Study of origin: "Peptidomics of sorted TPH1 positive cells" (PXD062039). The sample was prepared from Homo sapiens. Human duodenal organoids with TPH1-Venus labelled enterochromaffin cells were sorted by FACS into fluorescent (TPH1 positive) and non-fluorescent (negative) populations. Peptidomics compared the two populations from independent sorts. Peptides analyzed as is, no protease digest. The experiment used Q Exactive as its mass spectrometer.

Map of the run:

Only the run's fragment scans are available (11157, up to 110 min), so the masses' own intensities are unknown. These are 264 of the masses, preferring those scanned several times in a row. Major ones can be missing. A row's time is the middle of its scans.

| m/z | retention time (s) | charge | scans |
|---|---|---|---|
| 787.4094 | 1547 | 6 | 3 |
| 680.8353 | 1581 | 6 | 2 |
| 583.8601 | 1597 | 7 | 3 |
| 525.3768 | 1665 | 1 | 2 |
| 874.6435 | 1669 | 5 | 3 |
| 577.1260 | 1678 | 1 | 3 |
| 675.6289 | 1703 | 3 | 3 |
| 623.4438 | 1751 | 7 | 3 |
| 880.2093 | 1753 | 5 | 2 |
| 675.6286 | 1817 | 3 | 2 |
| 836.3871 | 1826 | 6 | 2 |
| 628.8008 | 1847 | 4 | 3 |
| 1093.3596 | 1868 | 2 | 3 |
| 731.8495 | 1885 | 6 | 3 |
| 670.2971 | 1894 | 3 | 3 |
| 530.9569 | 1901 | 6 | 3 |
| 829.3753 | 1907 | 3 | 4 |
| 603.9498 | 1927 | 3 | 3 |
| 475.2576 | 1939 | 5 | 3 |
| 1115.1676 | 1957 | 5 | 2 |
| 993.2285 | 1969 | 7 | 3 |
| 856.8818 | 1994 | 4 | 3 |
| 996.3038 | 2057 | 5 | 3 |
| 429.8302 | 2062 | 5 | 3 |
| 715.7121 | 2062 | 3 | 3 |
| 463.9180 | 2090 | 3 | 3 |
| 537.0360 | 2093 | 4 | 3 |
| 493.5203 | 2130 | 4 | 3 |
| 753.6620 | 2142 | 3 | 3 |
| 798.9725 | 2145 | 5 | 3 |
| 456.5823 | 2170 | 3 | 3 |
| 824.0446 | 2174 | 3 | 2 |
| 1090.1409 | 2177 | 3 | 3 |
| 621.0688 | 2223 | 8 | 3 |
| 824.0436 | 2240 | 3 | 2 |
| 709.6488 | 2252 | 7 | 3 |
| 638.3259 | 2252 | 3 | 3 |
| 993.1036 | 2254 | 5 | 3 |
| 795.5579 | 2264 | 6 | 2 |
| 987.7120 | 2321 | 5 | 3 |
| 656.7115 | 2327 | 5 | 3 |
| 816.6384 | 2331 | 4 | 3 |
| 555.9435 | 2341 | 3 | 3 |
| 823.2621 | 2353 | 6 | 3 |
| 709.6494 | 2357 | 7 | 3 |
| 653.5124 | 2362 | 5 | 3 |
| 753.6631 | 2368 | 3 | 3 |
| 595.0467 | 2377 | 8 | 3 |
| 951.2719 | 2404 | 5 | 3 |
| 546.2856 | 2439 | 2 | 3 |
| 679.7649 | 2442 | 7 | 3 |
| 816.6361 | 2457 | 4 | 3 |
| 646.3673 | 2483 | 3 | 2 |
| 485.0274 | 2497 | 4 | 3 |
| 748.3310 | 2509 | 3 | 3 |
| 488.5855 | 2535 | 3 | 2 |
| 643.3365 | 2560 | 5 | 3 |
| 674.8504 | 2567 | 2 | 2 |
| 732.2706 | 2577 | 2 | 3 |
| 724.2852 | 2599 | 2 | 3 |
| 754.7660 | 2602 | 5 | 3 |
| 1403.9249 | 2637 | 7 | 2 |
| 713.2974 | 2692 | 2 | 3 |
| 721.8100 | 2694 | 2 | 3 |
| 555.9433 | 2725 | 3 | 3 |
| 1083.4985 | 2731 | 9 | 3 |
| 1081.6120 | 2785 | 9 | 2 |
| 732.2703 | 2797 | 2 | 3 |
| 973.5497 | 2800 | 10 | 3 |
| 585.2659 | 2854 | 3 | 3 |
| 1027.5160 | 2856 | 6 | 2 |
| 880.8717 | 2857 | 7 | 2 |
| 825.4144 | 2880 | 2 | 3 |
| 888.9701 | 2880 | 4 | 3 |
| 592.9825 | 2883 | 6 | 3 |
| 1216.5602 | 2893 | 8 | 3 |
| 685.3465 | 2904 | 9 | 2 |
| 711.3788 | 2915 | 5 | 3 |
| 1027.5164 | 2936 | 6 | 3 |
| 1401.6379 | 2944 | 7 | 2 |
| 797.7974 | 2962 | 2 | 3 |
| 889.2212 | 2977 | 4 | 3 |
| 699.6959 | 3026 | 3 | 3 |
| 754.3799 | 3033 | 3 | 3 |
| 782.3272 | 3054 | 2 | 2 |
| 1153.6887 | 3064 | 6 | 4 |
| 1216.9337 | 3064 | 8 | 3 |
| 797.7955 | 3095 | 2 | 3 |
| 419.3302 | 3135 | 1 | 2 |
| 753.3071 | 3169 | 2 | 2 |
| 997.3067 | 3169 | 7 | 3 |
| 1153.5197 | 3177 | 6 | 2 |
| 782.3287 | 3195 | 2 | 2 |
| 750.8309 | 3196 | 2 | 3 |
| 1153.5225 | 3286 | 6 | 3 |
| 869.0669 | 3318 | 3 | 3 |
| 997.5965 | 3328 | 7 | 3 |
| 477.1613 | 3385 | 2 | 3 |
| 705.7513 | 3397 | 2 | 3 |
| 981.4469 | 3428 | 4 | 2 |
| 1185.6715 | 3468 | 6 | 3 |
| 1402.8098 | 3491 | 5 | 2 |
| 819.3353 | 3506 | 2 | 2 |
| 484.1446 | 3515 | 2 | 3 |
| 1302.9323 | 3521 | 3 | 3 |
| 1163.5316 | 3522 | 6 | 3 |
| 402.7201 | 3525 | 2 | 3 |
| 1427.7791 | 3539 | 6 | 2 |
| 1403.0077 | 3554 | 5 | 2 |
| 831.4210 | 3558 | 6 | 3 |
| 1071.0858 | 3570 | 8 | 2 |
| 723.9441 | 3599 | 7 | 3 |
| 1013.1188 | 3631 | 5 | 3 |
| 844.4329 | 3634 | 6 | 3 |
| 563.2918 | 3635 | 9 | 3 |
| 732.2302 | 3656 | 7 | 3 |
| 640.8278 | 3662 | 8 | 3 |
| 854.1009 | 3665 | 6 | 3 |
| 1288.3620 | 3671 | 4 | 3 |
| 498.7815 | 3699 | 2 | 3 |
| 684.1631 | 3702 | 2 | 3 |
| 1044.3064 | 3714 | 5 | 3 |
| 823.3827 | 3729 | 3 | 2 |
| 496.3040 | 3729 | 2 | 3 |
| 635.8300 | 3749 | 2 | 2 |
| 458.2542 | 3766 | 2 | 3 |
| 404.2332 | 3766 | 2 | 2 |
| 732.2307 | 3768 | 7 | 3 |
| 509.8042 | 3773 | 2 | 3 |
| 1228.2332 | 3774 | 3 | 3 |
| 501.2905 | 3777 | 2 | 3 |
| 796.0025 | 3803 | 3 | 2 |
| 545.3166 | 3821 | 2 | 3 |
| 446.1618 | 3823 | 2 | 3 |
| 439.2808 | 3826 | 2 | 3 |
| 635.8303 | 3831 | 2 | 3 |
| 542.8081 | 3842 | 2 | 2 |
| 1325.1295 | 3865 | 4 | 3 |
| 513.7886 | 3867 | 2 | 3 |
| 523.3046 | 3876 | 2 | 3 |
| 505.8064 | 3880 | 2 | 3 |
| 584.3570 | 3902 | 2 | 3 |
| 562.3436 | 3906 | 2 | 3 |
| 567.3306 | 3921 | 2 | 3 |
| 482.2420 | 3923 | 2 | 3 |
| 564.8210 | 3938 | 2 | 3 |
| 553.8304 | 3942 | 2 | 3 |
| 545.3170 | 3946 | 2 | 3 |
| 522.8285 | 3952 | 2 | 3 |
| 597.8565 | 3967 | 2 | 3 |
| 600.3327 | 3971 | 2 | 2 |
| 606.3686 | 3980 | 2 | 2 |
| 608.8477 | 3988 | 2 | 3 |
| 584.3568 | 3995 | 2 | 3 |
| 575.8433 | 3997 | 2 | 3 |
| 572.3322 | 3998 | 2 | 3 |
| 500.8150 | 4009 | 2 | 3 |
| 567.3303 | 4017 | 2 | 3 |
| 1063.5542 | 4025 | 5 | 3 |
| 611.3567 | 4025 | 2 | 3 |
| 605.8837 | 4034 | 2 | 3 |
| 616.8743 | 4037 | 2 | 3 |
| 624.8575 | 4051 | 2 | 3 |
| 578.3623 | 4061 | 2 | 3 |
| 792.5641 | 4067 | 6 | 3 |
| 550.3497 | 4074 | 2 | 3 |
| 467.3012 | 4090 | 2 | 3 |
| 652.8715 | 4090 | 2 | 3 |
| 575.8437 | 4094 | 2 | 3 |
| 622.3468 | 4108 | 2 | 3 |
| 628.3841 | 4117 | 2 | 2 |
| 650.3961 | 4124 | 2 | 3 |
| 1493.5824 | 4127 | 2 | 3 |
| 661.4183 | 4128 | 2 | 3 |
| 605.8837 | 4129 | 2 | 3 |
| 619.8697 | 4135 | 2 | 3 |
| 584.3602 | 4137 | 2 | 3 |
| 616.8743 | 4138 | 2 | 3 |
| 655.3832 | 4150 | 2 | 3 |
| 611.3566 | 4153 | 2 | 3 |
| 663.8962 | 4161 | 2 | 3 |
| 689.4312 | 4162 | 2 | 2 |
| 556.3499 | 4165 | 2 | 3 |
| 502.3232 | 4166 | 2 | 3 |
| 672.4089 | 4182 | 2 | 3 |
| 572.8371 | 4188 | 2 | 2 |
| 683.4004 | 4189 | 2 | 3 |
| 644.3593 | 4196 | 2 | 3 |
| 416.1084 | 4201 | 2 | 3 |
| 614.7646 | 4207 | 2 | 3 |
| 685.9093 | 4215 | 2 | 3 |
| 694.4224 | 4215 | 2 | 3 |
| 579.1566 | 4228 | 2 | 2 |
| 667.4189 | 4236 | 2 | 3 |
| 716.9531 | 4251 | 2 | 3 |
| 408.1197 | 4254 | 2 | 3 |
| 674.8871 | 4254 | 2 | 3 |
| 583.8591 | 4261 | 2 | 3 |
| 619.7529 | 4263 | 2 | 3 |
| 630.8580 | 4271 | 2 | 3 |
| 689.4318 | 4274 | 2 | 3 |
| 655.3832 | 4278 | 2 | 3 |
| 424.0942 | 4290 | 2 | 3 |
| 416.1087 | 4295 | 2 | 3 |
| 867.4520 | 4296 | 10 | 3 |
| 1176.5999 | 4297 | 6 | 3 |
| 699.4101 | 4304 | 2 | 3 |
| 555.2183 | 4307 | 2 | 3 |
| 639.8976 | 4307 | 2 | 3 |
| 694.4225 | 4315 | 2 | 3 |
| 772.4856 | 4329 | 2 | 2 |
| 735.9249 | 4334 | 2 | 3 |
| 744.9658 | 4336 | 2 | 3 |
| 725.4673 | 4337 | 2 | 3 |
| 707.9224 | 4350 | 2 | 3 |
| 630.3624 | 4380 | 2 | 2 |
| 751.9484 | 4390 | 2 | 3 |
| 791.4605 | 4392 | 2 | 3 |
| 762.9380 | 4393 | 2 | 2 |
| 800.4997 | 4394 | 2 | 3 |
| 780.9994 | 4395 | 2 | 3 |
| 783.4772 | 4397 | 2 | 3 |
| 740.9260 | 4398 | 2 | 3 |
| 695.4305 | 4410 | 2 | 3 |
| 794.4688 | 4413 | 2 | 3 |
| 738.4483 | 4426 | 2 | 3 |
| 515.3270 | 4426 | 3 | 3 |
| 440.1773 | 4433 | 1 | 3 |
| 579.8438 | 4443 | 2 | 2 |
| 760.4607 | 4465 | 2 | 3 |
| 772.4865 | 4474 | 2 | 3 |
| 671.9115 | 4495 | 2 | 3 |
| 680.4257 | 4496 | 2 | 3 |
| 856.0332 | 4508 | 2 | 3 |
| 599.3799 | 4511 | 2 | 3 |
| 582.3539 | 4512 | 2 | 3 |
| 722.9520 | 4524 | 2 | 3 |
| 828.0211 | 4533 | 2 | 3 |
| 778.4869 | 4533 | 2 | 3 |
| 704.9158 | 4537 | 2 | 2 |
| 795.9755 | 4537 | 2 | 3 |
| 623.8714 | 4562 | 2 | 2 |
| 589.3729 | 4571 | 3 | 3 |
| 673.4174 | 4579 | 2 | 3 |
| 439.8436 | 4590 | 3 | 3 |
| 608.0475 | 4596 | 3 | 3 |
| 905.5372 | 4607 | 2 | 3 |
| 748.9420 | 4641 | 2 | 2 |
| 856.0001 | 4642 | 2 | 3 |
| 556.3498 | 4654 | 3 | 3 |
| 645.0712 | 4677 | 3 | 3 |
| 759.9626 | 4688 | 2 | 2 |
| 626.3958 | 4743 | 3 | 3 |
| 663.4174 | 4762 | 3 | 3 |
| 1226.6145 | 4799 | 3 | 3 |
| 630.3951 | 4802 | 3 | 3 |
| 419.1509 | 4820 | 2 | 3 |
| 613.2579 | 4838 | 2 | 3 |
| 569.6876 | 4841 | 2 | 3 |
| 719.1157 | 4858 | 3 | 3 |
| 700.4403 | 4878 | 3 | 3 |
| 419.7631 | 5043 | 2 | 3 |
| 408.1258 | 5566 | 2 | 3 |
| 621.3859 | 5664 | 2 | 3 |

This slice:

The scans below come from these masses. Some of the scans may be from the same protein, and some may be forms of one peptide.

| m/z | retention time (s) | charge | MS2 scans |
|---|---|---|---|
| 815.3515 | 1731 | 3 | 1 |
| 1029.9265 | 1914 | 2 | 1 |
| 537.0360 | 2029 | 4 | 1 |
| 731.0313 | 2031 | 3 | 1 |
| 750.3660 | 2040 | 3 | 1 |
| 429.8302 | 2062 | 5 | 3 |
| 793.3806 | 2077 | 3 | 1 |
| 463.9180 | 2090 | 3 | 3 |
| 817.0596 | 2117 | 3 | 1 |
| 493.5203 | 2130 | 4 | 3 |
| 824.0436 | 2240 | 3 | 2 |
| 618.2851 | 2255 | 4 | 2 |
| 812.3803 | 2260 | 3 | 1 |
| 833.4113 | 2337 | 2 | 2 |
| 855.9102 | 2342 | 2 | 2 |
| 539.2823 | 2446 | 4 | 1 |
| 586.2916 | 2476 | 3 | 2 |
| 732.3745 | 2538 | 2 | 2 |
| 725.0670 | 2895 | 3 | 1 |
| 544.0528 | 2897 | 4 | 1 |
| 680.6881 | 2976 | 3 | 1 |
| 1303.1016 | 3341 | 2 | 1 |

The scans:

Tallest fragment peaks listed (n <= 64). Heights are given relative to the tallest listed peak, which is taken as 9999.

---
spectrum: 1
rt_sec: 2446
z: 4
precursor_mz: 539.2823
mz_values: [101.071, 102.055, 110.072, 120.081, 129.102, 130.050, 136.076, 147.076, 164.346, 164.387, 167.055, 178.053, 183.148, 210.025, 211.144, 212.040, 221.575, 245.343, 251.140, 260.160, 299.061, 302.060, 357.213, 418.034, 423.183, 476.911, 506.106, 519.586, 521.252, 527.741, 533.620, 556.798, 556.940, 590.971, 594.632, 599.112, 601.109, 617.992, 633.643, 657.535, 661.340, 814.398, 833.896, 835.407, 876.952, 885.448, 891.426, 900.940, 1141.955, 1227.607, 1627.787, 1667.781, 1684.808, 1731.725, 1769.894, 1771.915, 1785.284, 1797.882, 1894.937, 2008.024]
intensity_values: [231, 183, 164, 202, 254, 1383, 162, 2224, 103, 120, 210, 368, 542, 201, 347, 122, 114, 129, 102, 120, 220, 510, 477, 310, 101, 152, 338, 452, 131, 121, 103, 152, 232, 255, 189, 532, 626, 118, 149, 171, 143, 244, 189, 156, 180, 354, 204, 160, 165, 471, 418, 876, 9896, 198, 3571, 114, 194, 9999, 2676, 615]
Assignments:
y1 +Q: 147.076
y2 +L: 260.160
y3 +P: 357.213
b10: 1227.607
b13^3 +SLE: 519.586
b14 +A: 1627.787
b14^2: 814.398
b15 +G: 1684.808
b16 +L: 1797.882
b17 +P: 1894.937
b18 +L: 2008.024
y1-NH3: 130.050
b15-NH3: 1667.781
b15-H2O^2: 833.896
a16: 1769.894
int(LP-CO): 183.148
int(LP): 211.144
Q immonium: 101.071
E immonium: 102.055
Leading candidate: RGWRPSSREDSLEAGLPLQ 0.90
Source protein: Chromogranin-A (CHGA, P10645)

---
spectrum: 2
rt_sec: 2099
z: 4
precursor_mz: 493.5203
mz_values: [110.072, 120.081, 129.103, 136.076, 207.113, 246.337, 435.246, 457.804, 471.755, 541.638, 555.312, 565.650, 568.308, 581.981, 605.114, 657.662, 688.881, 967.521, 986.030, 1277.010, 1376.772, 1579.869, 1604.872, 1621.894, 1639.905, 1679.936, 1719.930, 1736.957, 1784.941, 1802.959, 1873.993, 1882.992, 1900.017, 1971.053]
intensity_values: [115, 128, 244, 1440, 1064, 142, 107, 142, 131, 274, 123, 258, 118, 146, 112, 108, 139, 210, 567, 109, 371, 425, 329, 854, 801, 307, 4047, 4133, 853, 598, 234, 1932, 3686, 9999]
Assignments:
y12: 1376.772
y12^2: 688.881
y14 +FR: 1679.936
y15 +G: 1736.957
y16 +Y: 1900.017
y15-NH3: 1719.930
y16-NH3: 1882.992
a2: 207.113
precursor^2: 986.030
precursor: 1971.053
F immonium: 120.081
Y immonium: 136.076
Leading candidate: AYGFRGPGPQLRRGWRP 0.75
Source protein: Chromogranin-A (CHGA, P10645), if the peptide is right

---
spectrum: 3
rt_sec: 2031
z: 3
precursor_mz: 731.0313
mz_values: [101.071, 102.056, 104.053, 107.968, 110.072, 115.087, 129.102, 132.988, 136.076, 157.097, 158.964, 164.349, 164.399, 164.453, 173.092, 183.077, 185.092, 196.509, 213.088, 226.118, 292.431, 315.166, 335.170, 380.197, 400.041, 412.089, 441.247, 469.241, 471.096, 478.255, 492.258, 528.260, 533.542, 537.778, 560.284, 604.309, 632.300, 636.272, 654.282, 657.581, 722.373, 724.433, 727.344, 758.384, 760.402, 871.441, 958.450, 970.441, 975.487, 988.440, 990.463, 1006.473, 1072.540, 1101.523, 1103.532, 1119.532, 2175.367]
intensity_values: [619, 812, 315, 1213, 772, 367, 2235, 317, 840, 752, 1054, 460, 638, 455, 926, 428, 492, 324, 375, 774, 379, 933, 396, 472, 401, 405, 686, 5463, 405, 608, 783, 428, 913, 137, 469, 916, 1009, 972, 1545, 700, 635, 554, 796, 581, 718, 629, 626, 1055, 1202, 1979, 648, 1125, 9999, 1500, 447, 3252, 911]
Assignments:
y3 +PQA: 315.166
y5 +PG: 469.241
y6 +Y: 632.300
y7 +K: 760.402
y9 +SQ: 975.487
y10 +P: 1072.540
b6: 654.282
b10: 1006.473
b11 +L: 1119.532
b11^2: 560.284
y8-NH3: 871.441
y9-NH3: 958.450
y10-NH3^2: 528.260
b2-H2O: 183.077
b6-H2O: 636.272
b10-H2O: 988.440
b11-H2O: 1101.523
a1: 102.056
a2: 173.092
int(PS-CO): 157.097
int(PS): 185.092
int(PQ): 226.118
int(PSQK): 441.247
int(PSQKY): 604.309
Q immonium: 101.071
H immonium: 110.072
Y immonium: 136.076
Leading candidate: EATNTHPPASLPSQKYPGPQA 0.90
Source protein: Chromogranin-A (CHGA, P10645)

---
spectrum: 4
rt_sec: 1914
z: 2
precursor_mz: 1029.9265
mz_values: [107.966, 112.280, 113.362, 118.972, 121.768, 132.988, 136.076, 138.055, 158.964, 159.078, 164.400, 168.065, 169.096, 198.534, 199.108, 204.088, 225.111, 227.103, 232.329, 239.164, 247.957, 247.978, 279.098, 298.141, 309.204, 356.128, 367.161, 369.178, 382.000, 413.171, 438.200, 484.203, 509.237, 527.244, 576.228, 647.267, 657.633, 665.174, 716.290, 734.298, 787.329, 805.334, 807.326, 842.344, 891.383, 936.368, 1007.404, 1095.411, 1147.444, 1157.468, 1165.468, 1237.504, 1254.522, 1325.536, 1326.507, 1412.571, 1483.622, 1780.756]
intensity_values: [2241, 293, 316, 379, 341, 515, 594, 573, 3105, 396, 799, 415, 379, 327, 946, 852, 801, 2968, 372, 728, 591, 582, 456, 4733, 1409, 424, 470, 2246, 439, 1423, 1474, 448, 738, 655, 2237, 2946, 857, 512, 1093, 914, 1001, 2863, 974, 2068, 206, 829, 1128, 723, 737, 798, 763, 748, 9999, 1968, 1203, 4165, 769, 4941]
Assignments:
y8: 842.344
y12: 1157.468
y13 +P: 1254.522
y15 +SA: 1412.571
y16 +A: 1483.622
y19 +PEA: 1780.756
b2 +YD: 279.098
b5 +PEA: 576.228
b6 +A: 647.267
b7 +S: 734.298
b8 +A: 805.334
b7-H2O: 716.290
b8-H2O: 787.329
int(AS): 159.078
int(AP): 169.096
int(PE-CO): 199.108
int(PE): 227.103
int(PEA): 298.141
int(PEAA): 369.178
int(PEAASA): 527.244
Y immonium: 136.076
Leading candidate: YDPEAASAPGSGNPC[+57.0215]HEASAA 0.90
Source protein: Dermcidin (DCD, P81605), a common contaminant

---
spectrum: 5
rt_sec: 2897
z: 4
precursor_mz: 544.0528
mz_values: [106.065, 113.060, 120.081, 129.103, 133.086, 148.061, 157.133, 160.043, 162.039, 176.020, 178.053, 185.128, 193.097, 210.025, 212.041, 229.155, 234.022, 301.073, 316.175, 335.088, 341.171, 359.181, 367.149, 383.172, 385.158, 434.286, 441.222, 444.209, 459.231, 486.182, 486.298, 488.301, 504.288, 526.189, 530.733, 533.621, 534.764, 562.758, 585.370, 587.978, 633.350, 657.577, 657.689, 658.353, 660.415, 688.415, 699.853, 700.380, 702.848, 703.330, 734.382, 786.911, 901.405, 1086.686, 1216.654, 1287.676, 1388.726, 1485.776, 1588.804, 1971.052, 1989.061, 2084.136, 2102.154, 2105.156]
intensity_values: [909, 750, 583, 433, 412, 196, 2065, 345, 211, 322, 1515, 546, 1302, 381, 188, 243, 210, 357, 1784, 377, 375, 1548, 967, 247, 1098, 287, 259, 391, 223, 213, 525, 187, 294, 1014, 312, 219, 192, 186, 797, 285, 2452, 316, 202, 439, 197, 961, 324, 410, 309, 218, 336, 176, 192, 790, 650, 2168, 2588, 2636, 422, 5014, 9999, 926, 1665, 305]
Assignments:
y2 +PL: 229.155
y4 +TR: 486.298
y5 +V: 585.370
y10: 1216.654
y11 +A: 1287.676
y12 +T: 1388.726
y13 +P: 1485.776
y14^2 +S: 786.911
y17 +FRL: 1989.061
y18 +L: 2102.154
b2 +AL: 185.128
b4 +FR: 488.301
b6 +LS: 688.415
b14: 1588.804
y13-H2O^2: 734.382
y17-H2O: 1971.052
y18-H2O: 2084.136
a2: 157.133
a6: 660.415
F immonium: 120.081
Leading candidate: ALFRLSPTASRSWDVTRPL 0.99
Source protein: Growth/differentiation factor 15 (GDF15, Q99988)

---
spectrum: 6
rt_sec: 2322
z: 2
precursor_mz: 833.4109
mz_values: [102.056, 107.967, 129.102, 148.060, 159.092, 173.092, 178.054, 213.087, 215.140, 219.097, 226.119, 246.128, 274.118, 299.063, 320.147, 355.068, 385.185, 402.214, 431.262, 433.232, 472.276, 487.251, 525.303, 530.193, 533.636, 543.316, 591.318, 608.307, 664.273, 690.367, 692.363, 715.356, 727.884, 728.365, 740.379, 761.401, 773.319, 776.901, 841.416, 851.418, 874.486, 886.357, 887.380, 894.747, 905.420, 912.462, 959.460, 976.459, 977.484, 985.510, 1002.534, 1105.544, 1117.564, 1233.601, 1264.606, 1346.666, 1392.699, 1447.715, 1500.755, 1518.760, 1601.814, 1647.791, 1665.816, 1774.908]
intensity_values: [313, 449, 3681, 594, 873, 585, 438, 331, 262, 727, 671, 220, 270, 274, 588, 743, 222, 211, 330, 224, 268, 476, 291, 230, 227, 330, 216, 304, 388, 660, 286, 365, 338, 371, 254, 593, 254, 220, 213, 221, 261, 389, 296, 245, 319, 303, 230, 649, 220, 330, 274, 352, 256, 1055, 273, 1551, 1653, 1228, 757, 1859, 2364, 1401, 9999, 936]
Assignments:
y1 +E: 148.060
y2 +A: 219.097
y3 +T: 320.147
y4 +L: 433.232
y6 +KE: 690.367
y7 +A: 761.401
y8 +L: 874.486
y9 +Q: 1002.534
y10 +D: 1117.564
y11 +M[+15.9949]: 1264.606
y12 +K: 1392.699
y13^2 +S: 740.379
b2 +WS: 274.118
b3 +K: 402.214
b5 +M[+15.9949]D: 664.273
b7 +QL: 905.420
b8 +A: 976.459
b10 +KE: 1233.601
b11 +L: 1346.666
b12 +T: 1447.715
b13 +A: 1518.760
y9-NH3: 985.510
b3-NH3: 385.185
b7-CH4SO: 841.416
b8-CH4SO: 912.462
b12-H2O^2: 715.356
b13-H2O: 1500.755
a2: 246.128
precursor: 1665.816
int(KELT): 472.276
E immonium: 102.056
W immonium: 159.092
Leading candidate: WSKM[+15.9949]DQLAKELTAE 0.99
Source protein: Chromogranin-A (CHGA, P10645)

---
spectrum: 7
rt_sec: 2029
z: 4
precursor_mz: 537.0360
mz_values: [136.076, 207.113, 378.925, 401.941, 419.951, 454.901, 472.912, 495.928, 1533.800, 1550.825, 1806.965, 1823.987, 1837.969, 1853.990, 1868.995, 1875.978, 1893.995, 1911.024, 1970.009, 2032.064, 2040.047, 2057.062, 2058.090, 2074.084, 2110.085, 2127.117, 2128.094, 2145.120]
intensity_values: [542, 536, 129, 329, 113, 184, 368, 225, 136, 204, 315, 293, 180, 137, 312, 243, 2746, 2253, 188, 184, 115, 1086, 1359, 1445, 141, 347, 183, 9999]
Assignments:
y14: 1550.825
y16 +FR: 1853.990
y17 +G: 1911.024
y18 +Y: 2074.084
b18: 2040.047
y14-NH3: 1533.800
y17-NH3: 1893.995
y18-NH3: 2057.062
b16-H2O: 1837.969
a2: 207.113
precursor: 2145.120
Y immonium: 136.076
Leading candidate: AYGFRGPGPQLRRGWRPSS 0.90
Source protein: Chromogranin-A (CHGA, P10645)

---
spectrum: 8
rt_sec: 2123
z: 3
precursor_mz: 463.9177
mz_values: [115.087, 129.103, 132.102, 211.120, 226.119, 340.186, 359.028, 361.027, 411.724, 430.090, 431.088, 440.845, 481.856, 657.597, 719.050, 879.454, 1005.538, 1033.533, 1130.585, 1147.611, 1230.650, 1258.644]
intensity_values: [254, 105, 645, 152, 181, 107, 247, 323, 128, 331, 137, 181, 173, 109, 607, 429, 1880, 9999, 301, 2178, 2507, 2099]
Assignments:
y1 +L: 132.102
b7^2: 411.724
b8 +G: 879.454
b10 +PG: 1033.533
b11 +P: 1130.585
b12 +Q: 1258.644
y3-NH3: 340.186
b2-NH3: 211.120
a10: 1005.538
a12: 1230.650
int(PQ): 226.119
Leading candidate: ARAYGFRGPGPQL 0.90
Source protein: Chromogranin-A (CHGA, P10645)

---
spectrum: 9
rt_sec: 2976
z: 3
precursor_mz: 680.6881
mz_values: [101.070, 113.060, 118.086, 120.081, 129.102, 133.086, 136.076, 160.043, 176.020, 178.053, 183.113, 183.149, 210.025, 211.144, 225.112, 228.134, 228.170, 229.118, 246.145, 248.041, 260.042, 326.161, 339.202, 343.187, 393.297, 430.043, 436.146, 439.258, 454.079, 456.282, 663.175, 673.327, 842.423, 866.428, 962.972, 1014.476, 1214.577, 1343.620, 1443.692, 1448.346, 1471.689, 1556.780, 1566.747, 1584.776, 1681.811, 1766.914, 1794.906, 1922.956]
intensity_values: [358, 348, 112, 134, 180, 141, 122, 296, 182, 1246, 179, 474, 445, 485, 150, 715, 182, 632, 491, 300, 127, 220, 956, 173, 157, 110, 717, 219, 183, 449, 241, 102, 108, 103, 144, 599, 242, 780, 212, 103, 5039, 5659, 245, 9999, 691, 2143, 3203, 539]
Assignments:
y1 +V: 118.086
y2 +Q: 246.145
y4 +PL: 456.282
b2 +WR: 343.187
b8: 1014.476
b10 +SL: 1214.577
b11 +E: 1343.620
b13 +AG: 1471.689
b14 +L: 1584.776
b15 +P: 1681.811
b16 +L: 1794.906
b17 +Q: 1922.956
y2-H2O: 228.134
y2-NH3: 229.118
y4-NH3: 439.258
b2-NH3: 326.161
b14-H2O: 1566.747
a13: 1443.692
a14: 1556.780
a16: 1766.914
int(LP-CO): 183.149
int(LP): 211.144
int(PLQ): 339.202
Q immonium: 101.070
Leading candidate: WRPSSREDSLEAGLPLQV 0.99
Source protein: Chromogranin-A (CHGA, P10645)

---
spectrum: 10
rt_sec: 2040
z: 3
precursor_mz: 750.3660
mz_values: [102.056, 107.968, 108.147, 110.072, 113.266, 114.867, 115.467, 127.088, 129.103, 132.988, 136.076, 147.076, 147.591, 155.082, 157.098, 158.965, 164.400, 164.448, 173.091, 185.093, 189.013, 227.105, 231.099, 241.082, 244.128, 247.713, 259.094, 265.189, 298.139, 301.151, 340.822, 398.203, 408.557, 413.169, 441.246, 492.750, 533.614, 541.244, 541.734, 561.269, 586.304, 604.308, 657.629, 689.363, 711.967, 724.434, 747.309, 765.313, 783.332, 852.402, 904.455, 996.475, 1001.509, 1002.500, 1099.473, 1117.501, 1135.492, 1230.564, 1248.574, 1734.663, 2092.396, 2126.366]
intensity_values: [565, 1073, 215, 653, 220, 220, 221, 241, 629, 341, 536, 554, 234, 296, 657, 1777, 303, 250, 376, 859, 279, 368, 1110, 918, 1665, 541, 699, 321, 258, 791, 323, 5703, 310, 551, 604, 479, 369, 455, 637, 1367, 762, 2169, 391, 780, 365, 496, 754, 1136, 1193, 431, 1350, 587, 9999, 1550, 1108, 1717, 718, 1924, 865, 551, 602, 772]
Assignments:
y1 +Q: 147.076
y2 +P: 244.128
y3 +G: 301.151
y4 +P: 398.203
y5 +Y: 561.269
y6 +K: 689.363
y8 +SQ: 904.455
y9 +P: 1001.509
b2 +EE: 259.094
b7: 783.332
b11: 1135.492
b12 +L: 1248.574
y2-NH3: 227.105
y9-NH3^2: 492.750
b2-H2O: 241.082
b4-H2O: 413.169
b7-H2O: 765.313
b11-H2O: 1117.501
b12-H2O: 1230.564
a1: 102.056
a2: 231.099
int(PG-CO): 127.088
int(PG): 155.082
int(PS-CO): 157.098
int(AT): 173.091
int(PS): 185.093
int(PSQK): 441.246
int(PSQKY): 604.308
H immonium: 110.072
Y immonium: 136.076
Leading candidate: EEATNTHPPASLPSQKYPGPQ 0.99
Source protein: Chromogranin-A (CHGA, P10645)

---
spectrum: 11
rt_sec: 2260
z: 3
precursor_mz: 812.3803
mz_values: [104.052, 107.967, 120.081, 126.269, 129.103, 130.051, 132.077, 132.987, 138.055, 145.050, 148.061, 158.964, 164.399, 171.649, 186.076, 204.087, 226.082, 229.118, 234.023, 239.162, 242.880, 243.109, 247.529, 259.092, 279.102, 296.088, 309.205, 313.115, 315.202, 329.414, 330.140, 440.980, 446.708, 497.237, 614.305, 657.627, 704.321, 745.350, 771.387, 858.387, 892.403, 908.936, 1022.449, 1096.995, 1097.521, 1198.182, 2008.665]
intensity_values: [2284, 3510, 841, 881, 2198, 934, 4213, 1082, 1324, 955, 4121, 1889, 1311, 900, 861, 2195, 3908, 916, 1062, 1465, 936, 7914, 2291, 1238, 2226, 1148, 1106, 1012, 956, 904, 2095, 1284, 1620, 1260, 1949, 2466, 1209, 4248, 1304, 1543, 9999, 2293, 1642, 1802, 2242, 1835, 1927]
Assignments:
y1 +E: 148.061
y2 +M: 279.102
y8: 892.403
y8^2: 446.708
y20^2: 1096.995
b2 +NQ: 243.109
b3 +S: 330.140
b8: 858.387
y1-H2O: 130.051
b2-NH3: 226.082
b3-NH3: 313.115
b10-H2O: 1097.521
int(VE): 229.118
int(EE): 259.092
M immonium: 104.052
Leading candidate: NQSSQAELKEAVEEPSSKDVME 0.90
Source protein: Chromogranin-A (CHGA, P10645)

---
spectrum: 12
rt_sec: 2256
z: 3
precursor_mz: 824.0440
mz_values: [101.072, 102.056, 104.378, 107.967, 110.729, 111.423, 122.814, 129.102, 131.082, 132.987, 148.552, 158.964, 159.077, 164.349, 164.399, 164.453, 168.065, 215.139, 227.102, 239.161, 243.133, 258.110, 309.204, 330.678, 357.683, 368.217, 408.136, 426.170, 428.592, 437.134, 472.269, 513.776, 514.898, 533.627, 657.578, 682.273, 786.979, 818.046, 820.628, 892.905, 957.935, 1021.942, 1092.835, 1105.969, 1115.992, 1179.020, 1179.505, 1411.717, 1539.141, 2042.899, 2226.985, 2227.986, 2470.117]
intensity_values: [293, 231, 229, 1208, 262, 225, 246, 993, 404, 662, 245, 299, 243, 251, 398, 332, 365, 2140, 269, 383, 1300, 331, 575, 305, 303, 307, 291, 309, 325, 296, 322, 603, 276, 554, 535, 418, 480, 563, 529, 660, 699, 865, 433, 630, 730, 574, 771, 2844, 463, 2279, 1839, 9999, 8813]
Assignments:
y9^2: 513.776
y12 +NRD: 1411.717
y15^2 +EED: 892.905
y17 +EE: 2042.899
y17^2: 1021.942
y19 +GQ: 2227.986
y20^2 +E: 1179.020
b2 +LE: 243.133
y19-NH3^2: 1105.969
a2: 215.139
precursor-H2O^3: 818.046
precursor: 2470.117
int(QE): 258.110
Q immonium: 101.072
E immonium: 102.056
Leading candidate: LEGQEEEEDNRDSSMKLSFRA 0.90
Source protein: Chromogranin-A (CHGA, P10645)

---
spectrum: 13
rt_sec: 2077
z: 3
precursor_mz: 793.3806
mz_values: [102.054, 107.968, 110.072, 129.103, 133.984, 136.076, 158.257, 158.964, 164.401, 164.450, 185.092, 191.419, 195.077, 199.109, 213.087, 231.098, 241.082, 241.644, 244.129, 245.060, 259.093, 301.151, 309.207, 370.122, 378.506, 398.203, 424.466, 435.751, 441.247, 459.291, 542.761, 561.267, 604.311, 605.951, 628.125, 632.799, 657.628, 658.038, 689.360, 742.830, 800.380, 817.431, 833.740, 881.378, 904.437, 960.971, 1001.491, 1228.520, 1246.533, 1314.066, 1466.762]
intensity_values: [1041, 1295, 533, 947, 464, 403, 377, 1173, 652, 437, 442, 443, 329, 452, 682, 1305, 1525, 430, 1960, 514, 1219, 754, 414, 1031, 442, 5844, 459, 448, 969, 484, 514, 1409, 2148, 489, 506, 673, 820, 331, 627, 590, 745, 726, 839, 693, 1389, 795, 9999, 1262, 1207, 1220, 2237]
Compared with scan 10, this peptide measures about 129.04 Da heavier. Recurring here: that scan's b2, y2, y3, y4, y5 and y6.
Assignments:
y2 +PQ: 244.129
y3 +G: 301.151
y4 +P: 398.203
y5 +Y: 561.267
y6 +K: 689.360
y14: 1466.762
b2 +EE: 259.093
b2-H2O: 241.082
b3-H2O: 370.122
b12-H2O: 1246.533
a1: 102.054
a2: 231.098
int(PS): 185.092
int(PSQK): 441.247
int(PSQKY): 604.311
H immonium: 110.072
Y immonium: 136.076
Leading candidate: EEEATNTHPPASLPSQKYPGPQ 0.90
Source protein: Chromogranin-A (CHGA, P10645)

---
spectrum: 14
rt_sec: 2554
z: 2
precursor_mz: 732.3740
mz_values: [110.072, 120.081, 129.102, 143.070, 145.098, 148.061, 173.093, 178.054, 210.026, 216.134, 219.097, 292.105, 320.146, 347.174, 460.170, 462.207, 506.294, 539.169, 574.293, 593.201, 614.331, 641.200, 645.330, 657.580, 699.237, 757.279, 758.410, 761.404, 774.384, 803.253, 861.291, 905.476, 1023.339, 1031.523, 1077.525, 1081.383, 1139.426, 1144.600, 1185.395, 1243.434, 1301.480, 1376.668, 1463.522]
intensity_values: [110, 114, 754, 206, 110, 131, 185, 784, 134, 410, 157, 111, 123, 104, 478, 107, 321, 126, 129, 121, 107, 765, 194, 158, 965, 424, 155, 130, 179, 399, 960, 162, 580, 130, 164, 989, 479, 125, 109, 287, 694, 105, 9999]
Against scan 6, this peptide measures about 202.07 Da lighter. The peaks in common include scan 6's y1, y2, y3 and y7. Shifted by that mass: scan 6's b5 to 462.207 (b4 here), b8 to 774.384 (b7 here), b10 to 1031.523 (b9 here), b11 to 1144.600 (b10 here).
Assignments:
y1 +E: 148.061
y2 +A: 219.097
y3 +T: 320.146
y7: 761.404
b2 +SK: 216.134
b3 +M: 347.174
b4 +D: 462.207
b7 +QLA: 774.384
b9 +KE: 1031.523
b10 +L: 1144.600
b11-H2O^2: 614.331
Leading candidate: SKMDQLAKELTAE 0.90
Source protein: Chromogranin-A (CHGA, P10645)

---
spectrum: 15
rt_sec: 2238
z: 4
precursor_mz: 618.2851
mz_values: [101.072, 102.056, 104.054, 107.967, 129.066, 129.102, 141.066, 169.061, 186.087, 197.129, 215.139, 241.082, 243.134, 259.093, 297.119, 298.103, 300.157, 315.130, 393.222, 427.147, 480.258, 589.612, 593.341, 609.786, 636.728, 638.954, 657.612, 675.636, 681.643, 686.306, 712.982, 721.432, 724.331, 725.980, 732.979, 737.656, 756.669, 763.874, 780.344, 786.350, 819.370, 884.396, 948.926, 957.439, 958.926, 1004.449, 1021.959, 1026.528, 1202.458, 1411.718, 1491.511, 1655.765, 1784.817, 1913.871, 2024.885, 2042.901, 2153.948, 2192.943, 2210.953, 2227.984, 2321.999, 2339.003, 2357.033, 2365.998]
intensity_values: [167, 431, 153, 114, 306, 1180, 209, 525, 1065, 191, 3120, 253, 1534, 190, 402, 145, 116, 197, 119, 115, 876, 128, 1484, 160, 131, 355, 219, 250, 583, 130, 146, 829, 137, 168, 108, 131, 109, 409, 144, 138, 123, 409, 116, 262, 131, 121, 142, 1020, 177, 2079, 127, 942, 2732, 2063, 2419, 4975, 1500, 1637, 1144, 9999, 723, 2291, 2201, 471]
Same neutral mass as scan 12, at another charge and at about the same time. The peaks in common include scan 12's b2, y12, y17, y17^2 and y19.
Assignments:
y3 +FRA: 393.222
y4 +S: 480.258
y5 +L: 593.341
y6 +K: 721.432
y9 +SSM: 1026.528
y12 +NRD: 1411.718
y13^2 +D: 763.874
y14 +E: 1655.765
y15 +E: 1784.817
y16 +E: 1913.871
y16^2: 957.439
y17 +E: 2042.901
y17^2: 1021.959
y17^3: 681.643
y18^3 +Q: 724.331
y19 +G: 2227.984
y20 +E: 2357.033
y20^3: 786.350
b2 +LE: 243.134
b3 +G: 300.157
b6 +QEE: 686.306
y15-NH3^2: 884.396
y16-NH3^2: 948.926
y17-H2O: 2024.885
y18-NH3: 2153.948
y19-NH3: 2210.953
y20-H2O: 2339.003
a2: 215.139
int(GQ): 186.087
int(EE-H2O): 241.082
int(EE): 259.093
int(EGQ-H2O): 297.119
int(EGQ): 315.130
Q immonium: 101.072
E immonium: 102.056
M immonium: 104.054
Leading candidate: LEGQEEEEDNRDSSMKLSFRA 0.99
Source protein: Chromogranin-A (CHGA, P10645)

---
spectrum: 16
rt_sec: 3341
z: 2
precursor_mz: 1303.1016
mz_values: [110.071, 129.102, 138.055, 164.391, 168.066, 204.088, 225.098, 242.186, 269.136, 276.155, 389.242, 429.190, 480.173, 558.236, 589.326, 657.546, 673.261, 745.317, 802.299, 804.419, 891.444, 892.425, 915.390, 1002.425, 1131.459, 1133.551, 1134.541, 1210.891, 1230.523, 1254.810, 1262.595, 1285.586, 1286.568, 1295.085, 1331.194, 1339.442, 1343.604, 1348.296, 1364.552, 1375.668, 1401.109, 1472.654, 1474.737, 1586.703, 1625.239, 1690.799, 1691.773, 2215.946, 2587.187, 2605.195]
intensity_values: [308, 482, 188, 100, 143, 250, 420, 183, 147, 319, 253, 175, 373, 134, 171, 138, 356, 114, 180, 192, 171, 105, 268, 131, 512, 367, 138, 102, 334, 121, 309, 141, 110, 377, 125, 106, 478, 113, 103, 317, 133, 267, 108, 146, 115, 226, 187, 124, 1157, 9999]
Assignments:
y2 +KE: 276.155
y3 +L: 389.242
y5 +AE: 589.326
y7 +SQ: 804.419
y8 +S: 891.444
y10 +NQ: 1133.551
y11 +E: 1262.595
y12 +L: 1375.668
y13 +V: 1474.737
y15 +SE: 1690.799
b2 +HS: 225.098
b4 +GF: 429.190
b5 +E: 558.236
b6 +D: 673.261
b7 +E: 802.299
b8 +L: 915.390
b9 +S: 1002.425
b10 +E: 1131.459
b11 +V: 1230.523
b12 +L: 1343.604
b13 +E: 1472.654
b14 +N: 1586.703
precursor: 2605.195
H immonium: 110.071
Leading candidate: HSGFEDELSEVLENQSSQAELKE 0.99
Source protein: Chromogranin-A (CHGA, P10645)

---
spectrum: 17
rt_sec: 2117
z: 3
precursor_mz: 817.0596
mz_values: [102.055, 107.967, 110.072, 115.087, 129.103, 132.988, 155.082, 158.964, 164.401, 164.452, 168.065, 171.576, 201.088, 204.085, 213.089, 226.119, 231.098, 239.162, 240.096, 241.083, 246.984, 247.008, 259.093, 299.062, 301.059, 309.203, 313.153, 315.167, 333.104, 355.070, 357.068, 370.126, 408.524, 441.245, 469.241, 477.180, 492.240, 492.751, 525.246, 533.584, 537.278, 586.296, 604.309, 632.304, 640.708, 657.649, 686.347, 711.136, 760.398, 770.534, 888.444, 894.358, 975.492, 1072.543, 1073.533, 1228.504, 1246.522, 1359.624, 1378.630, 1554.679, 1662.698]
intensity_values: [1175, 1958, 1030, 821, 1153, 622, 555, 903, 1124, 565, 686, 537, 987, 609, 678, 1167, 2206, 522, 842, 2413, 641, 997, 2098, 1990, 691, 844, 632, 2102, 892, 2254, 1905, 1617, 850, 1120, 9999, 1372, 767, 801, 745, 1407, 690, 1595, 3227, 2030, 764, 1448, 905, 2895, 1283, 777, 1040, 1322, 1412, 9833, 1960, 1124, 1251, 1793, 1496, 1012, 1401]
Compared with scan 13, this peptide measures about 71.04 Da heavier. The peaks in common include scan 13's b2. Shifted by that mass: scan 13's y2 to 315.167 (y3 here), y4 to 469.241 (y5 here), y5 to 632.304 (y6 here), y6 to 760.398 (y7 here).
Assignments:
y3 +PQA: 315.167
y5 +PG: 469.241
y6 +Y: 632.304
y7 +K: 760.398
y9 +SQ: 975.492
y10 +P: 1072.543
b2 +EE: 259.093
y2-NH3: 201.088
b2-H2O: 241.083
b3-H2O: 370.126
b8-H2O: 894.358
b13-H2O: 1359.624
a1: 102.055
a2: 231.098
int(PG): 155.082
int(PQ): 226.119
int(PSQ): 313.153
int(PSQK): 441.245
int(PSQKY): 604.309
H immonium: 110.072
Leading candidate: EEEATNTHPPASLPSQKYPGPQA 0.90
Source protein: Chromogranin-A (CHGA, P10645)

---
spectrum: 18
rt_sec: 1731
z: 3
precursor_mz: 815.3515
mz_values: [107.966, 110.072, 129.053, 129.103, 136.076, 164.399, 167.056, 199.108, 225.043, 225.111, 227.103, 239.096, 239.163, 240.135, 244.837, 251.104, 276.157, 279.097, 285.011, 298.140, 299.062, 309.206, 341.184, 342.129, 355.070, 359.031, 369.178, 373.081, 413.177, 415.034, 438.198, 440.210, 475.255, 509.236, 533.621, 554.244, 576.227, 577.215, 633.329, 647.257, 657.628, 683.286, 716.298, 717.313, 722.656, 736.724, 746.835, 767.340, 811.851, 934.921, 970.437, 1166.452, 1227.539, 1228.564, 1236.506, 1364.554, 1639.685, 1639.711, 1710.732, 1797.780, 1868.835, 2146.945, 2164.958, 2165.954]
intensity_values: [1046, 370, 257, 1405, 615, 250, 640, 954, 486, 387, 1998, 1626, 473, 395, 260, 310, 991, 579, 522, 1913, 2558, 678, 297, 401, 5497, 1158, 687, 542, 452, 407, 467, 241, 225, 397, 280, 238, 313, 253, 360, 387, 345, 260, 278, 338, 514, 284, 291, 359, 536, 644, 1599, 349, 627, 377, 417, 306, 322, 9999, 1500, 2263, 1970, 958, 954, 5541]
Against scan 4, this peptide measures about 385.19 Da heavier. The peaks in common include that scan's b2, b5 and b6. Moved by the same mass: that scan's y8 to 1227.539 (y11 here), y13 to 1639.711 (y16 here), y15 to 1797.780 (y18 here), y16 to 1868.835 (y19 here), y19 to 2165.954 (y22 here).
Assignments:
y2 +KE: 276.157
y4 +AQ: 475.255
y6 +SA: 633.329
y11: 1227.539
y16: 1639.711
y17 +A: 1710.732
y18 +S: 1797.780
y19 +A: 1868.835
y19^2: 934.921
y20^2 +A: 970.437
y22 +PE: 2165.954
y22^3: 722.656
b2 +YD: 279.097
b5 +PEA: 576.227
b6 +A: 647.257
y16-NH3^2: 811.851
b7-H2O: 716.298
a2: 251.104
int(PE-CO): 199.108
int(PE): 227.103
int(PEA): 298.140
int(DPE): 342.129
int(PEAA): 369.178
int(PGSGN): 413.177
H immonium: 110.072
Y immonium: 136.076
Leading candidate: YDPEAASAPGSGNPC[+57.0215]HEASAAQKE 0.90
Source protein: Dermcidin (DCD, P81605), a common contaminant

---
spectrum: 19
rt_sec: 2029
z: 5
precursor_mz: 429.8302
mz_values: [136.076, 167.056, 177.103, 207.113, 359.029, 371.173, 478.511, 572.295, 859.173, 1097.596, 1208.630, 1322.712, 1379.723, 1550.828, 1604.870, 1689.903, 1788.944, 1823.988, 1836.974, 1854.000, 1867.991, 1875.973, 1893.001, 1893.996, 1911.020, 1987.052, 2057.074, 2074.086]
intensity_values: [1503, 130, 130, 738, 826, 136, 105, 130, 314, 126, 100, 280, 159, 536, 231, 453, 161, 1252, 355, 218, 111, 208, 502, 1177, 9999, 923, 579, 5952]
Same neutral mass as scan 7, at another charge and at about the same time. Shared peaks include that scan's y14, y16, y17 and y18.
Assignments:
y14: 1550.828
y16 +FR: 1854.000
y17 +G: 1911.020
y18 +Y: 2074.086
y9-NH3: 1097.596
y11-NH3: 1322.712
y12-NH3: 1379.723
y15-NH3: 1689.903
y16-NH3: 1836.974
y17-H2O: 1893.001
y17-NH3: 1893.996
y18-NH3: 2057.074
a2: 207.113
Y immonium: 136.076
Leading candidate: AYGFRGPGPQLRRGWRPSS 0.60
Source protein: Chromogranin-A (CHGA, P10645), if the peptide is right

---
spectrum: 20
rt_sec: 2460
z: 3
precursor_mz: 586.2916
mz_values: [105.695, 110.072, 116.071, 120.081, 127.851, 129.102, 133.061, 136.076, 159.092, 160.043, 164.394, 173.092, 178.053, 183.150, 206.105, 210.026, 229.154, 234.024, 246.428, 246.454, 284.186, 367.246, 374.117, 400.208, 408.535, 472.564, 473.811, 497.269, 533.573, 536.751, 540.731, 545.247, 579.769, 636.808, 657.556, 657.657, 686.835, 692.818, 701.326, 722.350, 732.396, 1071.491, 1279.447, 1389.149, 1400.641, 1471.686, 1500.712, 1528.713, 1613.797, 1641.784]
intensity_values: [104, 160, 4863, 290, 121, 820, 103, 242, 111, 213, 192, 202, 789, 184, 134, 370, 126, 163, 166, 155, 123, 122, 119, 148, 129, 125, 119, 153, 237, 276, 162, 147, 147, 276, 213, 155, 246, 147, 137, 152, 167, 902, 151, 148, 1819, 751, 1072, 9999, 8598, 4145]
Assignments:
y1 +P: 116.071
y2 +L: 229.154
b3 +GWR: 400.208
b4 +P: 497.269
b9: 1071.491
b10^2 +S: 579.769
b12 +LE: 1400.641
b13 +A: 1471.686
b14 +G: 1528.713
b15 +L: 1641.784
a14: 1500.712
a15: 1613.797
W immonium: 159.092
Leading candidate: GWRPSSREDSLEAGLP 0.99
Source protein: Chromogranin-A (CHGA, P10645)

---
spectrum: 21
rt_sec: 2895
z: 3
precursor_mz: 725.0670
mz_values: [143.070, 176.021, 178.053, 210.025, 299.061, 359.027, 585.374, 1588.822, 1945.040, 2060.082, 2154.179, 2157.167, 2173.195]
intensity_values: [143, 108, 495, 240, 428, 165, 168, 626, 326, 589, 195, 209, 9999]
Assignments:
y5: 585.374
b14: 1588.822
b17 +VTR: 1945.040
precursor: 2173.195
Leading candidate: ALFRLSPTASRSWDVTRPL 0.60
Source protein: Growth/differentiation factor 15 (GDF15, Q99988), if the peptide is right

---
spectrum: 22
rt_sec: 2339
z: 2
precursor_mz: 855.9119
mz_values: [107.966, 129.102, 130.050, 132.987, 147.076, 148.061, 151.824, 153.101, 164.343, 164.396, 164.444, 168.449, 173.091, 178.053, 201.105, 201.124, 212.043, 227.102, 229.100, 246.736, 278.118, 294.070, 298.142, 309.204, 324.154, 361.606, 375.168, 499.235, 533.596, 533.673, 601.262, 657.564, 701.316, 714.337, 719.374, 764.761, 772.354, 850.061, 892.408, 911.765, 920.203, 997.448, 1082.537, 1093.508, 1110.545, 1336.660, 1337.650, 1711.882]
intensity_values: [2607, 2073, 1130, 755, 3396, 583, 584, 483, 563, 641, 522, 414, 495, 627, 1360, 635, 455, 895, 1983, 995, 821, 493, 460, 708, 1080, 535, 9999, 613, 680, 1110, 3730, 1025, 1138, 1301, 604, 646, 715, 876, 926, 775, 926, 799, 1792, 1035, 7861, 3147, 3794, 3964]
Assignments:
y1 +Q: 147.076
y2 +M: 278.118
y3 +P: 375.168
y5 +PE: 601.262
y6 +L: 714.337
b7: 701.316
b10^2 +PQA: 499.235
b11 +L: 1110.545
b13 +PE: 1336.660
y1-NH3: 130.050
b11-NH3: 1093.508
a2: 173.091
int(PM-CO): 201.105
int(PE): 227.102
int(PM): 229.100
int(PEP): 324.154
Leading candidate: EATDGARPQALPEPMQ 0.90
Source protein: Chromogranin-A (CHGA, P10645)

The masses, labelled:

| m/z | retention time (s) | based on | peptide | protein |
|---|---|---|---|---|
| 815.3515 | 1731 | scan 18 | YDPEAASAPGSGNPC[+57.0215]HEASAAQKE | DCD, a contaminant |
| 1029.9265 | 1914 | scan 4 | YDPEAASAPGSGNPC[+57.0215]HEASAA | DCD, a contaminant |
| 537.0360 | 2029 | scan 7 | AYGFRGPGPQLRRGWRPSS | CHGA |
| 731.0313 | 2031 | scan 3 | EATNTHPPASLPSQKYPGPQA | CHGA |
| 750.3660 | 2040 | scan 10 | EEATNTHPPASLPSQKYPGPQ | CHGA |
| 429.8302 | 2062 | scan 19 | AYGFRGPGPQLRRGWRPSS (uncertain) | CHGA, if the peptide is right |
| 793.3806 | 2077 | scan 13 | EEEATNTHPPASLPSQKYPGPQ | CHGA |
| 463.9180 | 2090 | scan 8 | ARAYGFRGPGPQL | CHGA |
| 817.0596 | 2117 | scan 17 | EEEATNTHPPASLPSQKYPGPQA | CHGA |
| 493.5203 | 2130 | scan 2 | AYGFRGPGPQLRRGWRP (uncertain) | CHGA, if the peptide is right |
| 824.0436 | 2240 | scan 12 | LEGQEEEEDNRDSSMKLSFRA | CHGA |
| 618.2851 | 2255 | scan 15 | LEGQEEEEDNRDSSMKLSFRA | CHGA |
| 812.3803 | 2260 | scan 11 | NQSSQAELKEAVEEPSSKDVME | CHGA |
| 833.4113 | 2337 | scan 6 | WSKM[+15.9949]DQLAKELTAE | CHGA |
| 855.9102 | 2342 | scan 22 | EATDGARPQALPEPMQ | CHGA |
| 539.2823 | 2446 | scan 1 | RGWRPSSREDSLEAGLPLQ | CHGA |
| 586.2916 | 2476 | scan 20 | GWRPSSREDSLEAGLP | CHGA |
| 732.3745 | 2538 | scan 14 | SKMDQLAKELTAE | CHGA |
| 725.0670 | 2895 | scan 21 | ALFRLSPTASRSWDVTRPL (uncertain) | GDF15, if the peptide is right |
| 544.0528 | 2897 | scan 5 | ALFRLSPTASRSWDVTRPL | GDF15 |
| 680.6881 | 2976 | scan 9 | WRPSSREDSLEAGLPLQV | CHGA |
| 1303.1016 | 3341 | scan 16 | HSGFEDELSEVLENQSSQAELKE | CHGA |

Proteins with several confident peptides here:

- Scans 1, 3, 6, 7, 8, 9, 10, 11, 12, 13, 14, 15, 16, 17, 20 and 22: 15 peptides of Chromogranin-A (CHGA, P10645). These scans cover residues 97-131, 144-159, 177-199, 342-355 and 358-411 of its 457 residues. Scans 2 and 19 may belong here too.
- Scans 4 and 18: 2 peptides of Dermcidin (DCD, P81605), a common contaminant. These scans cover residues 20-43 of its 110 residues.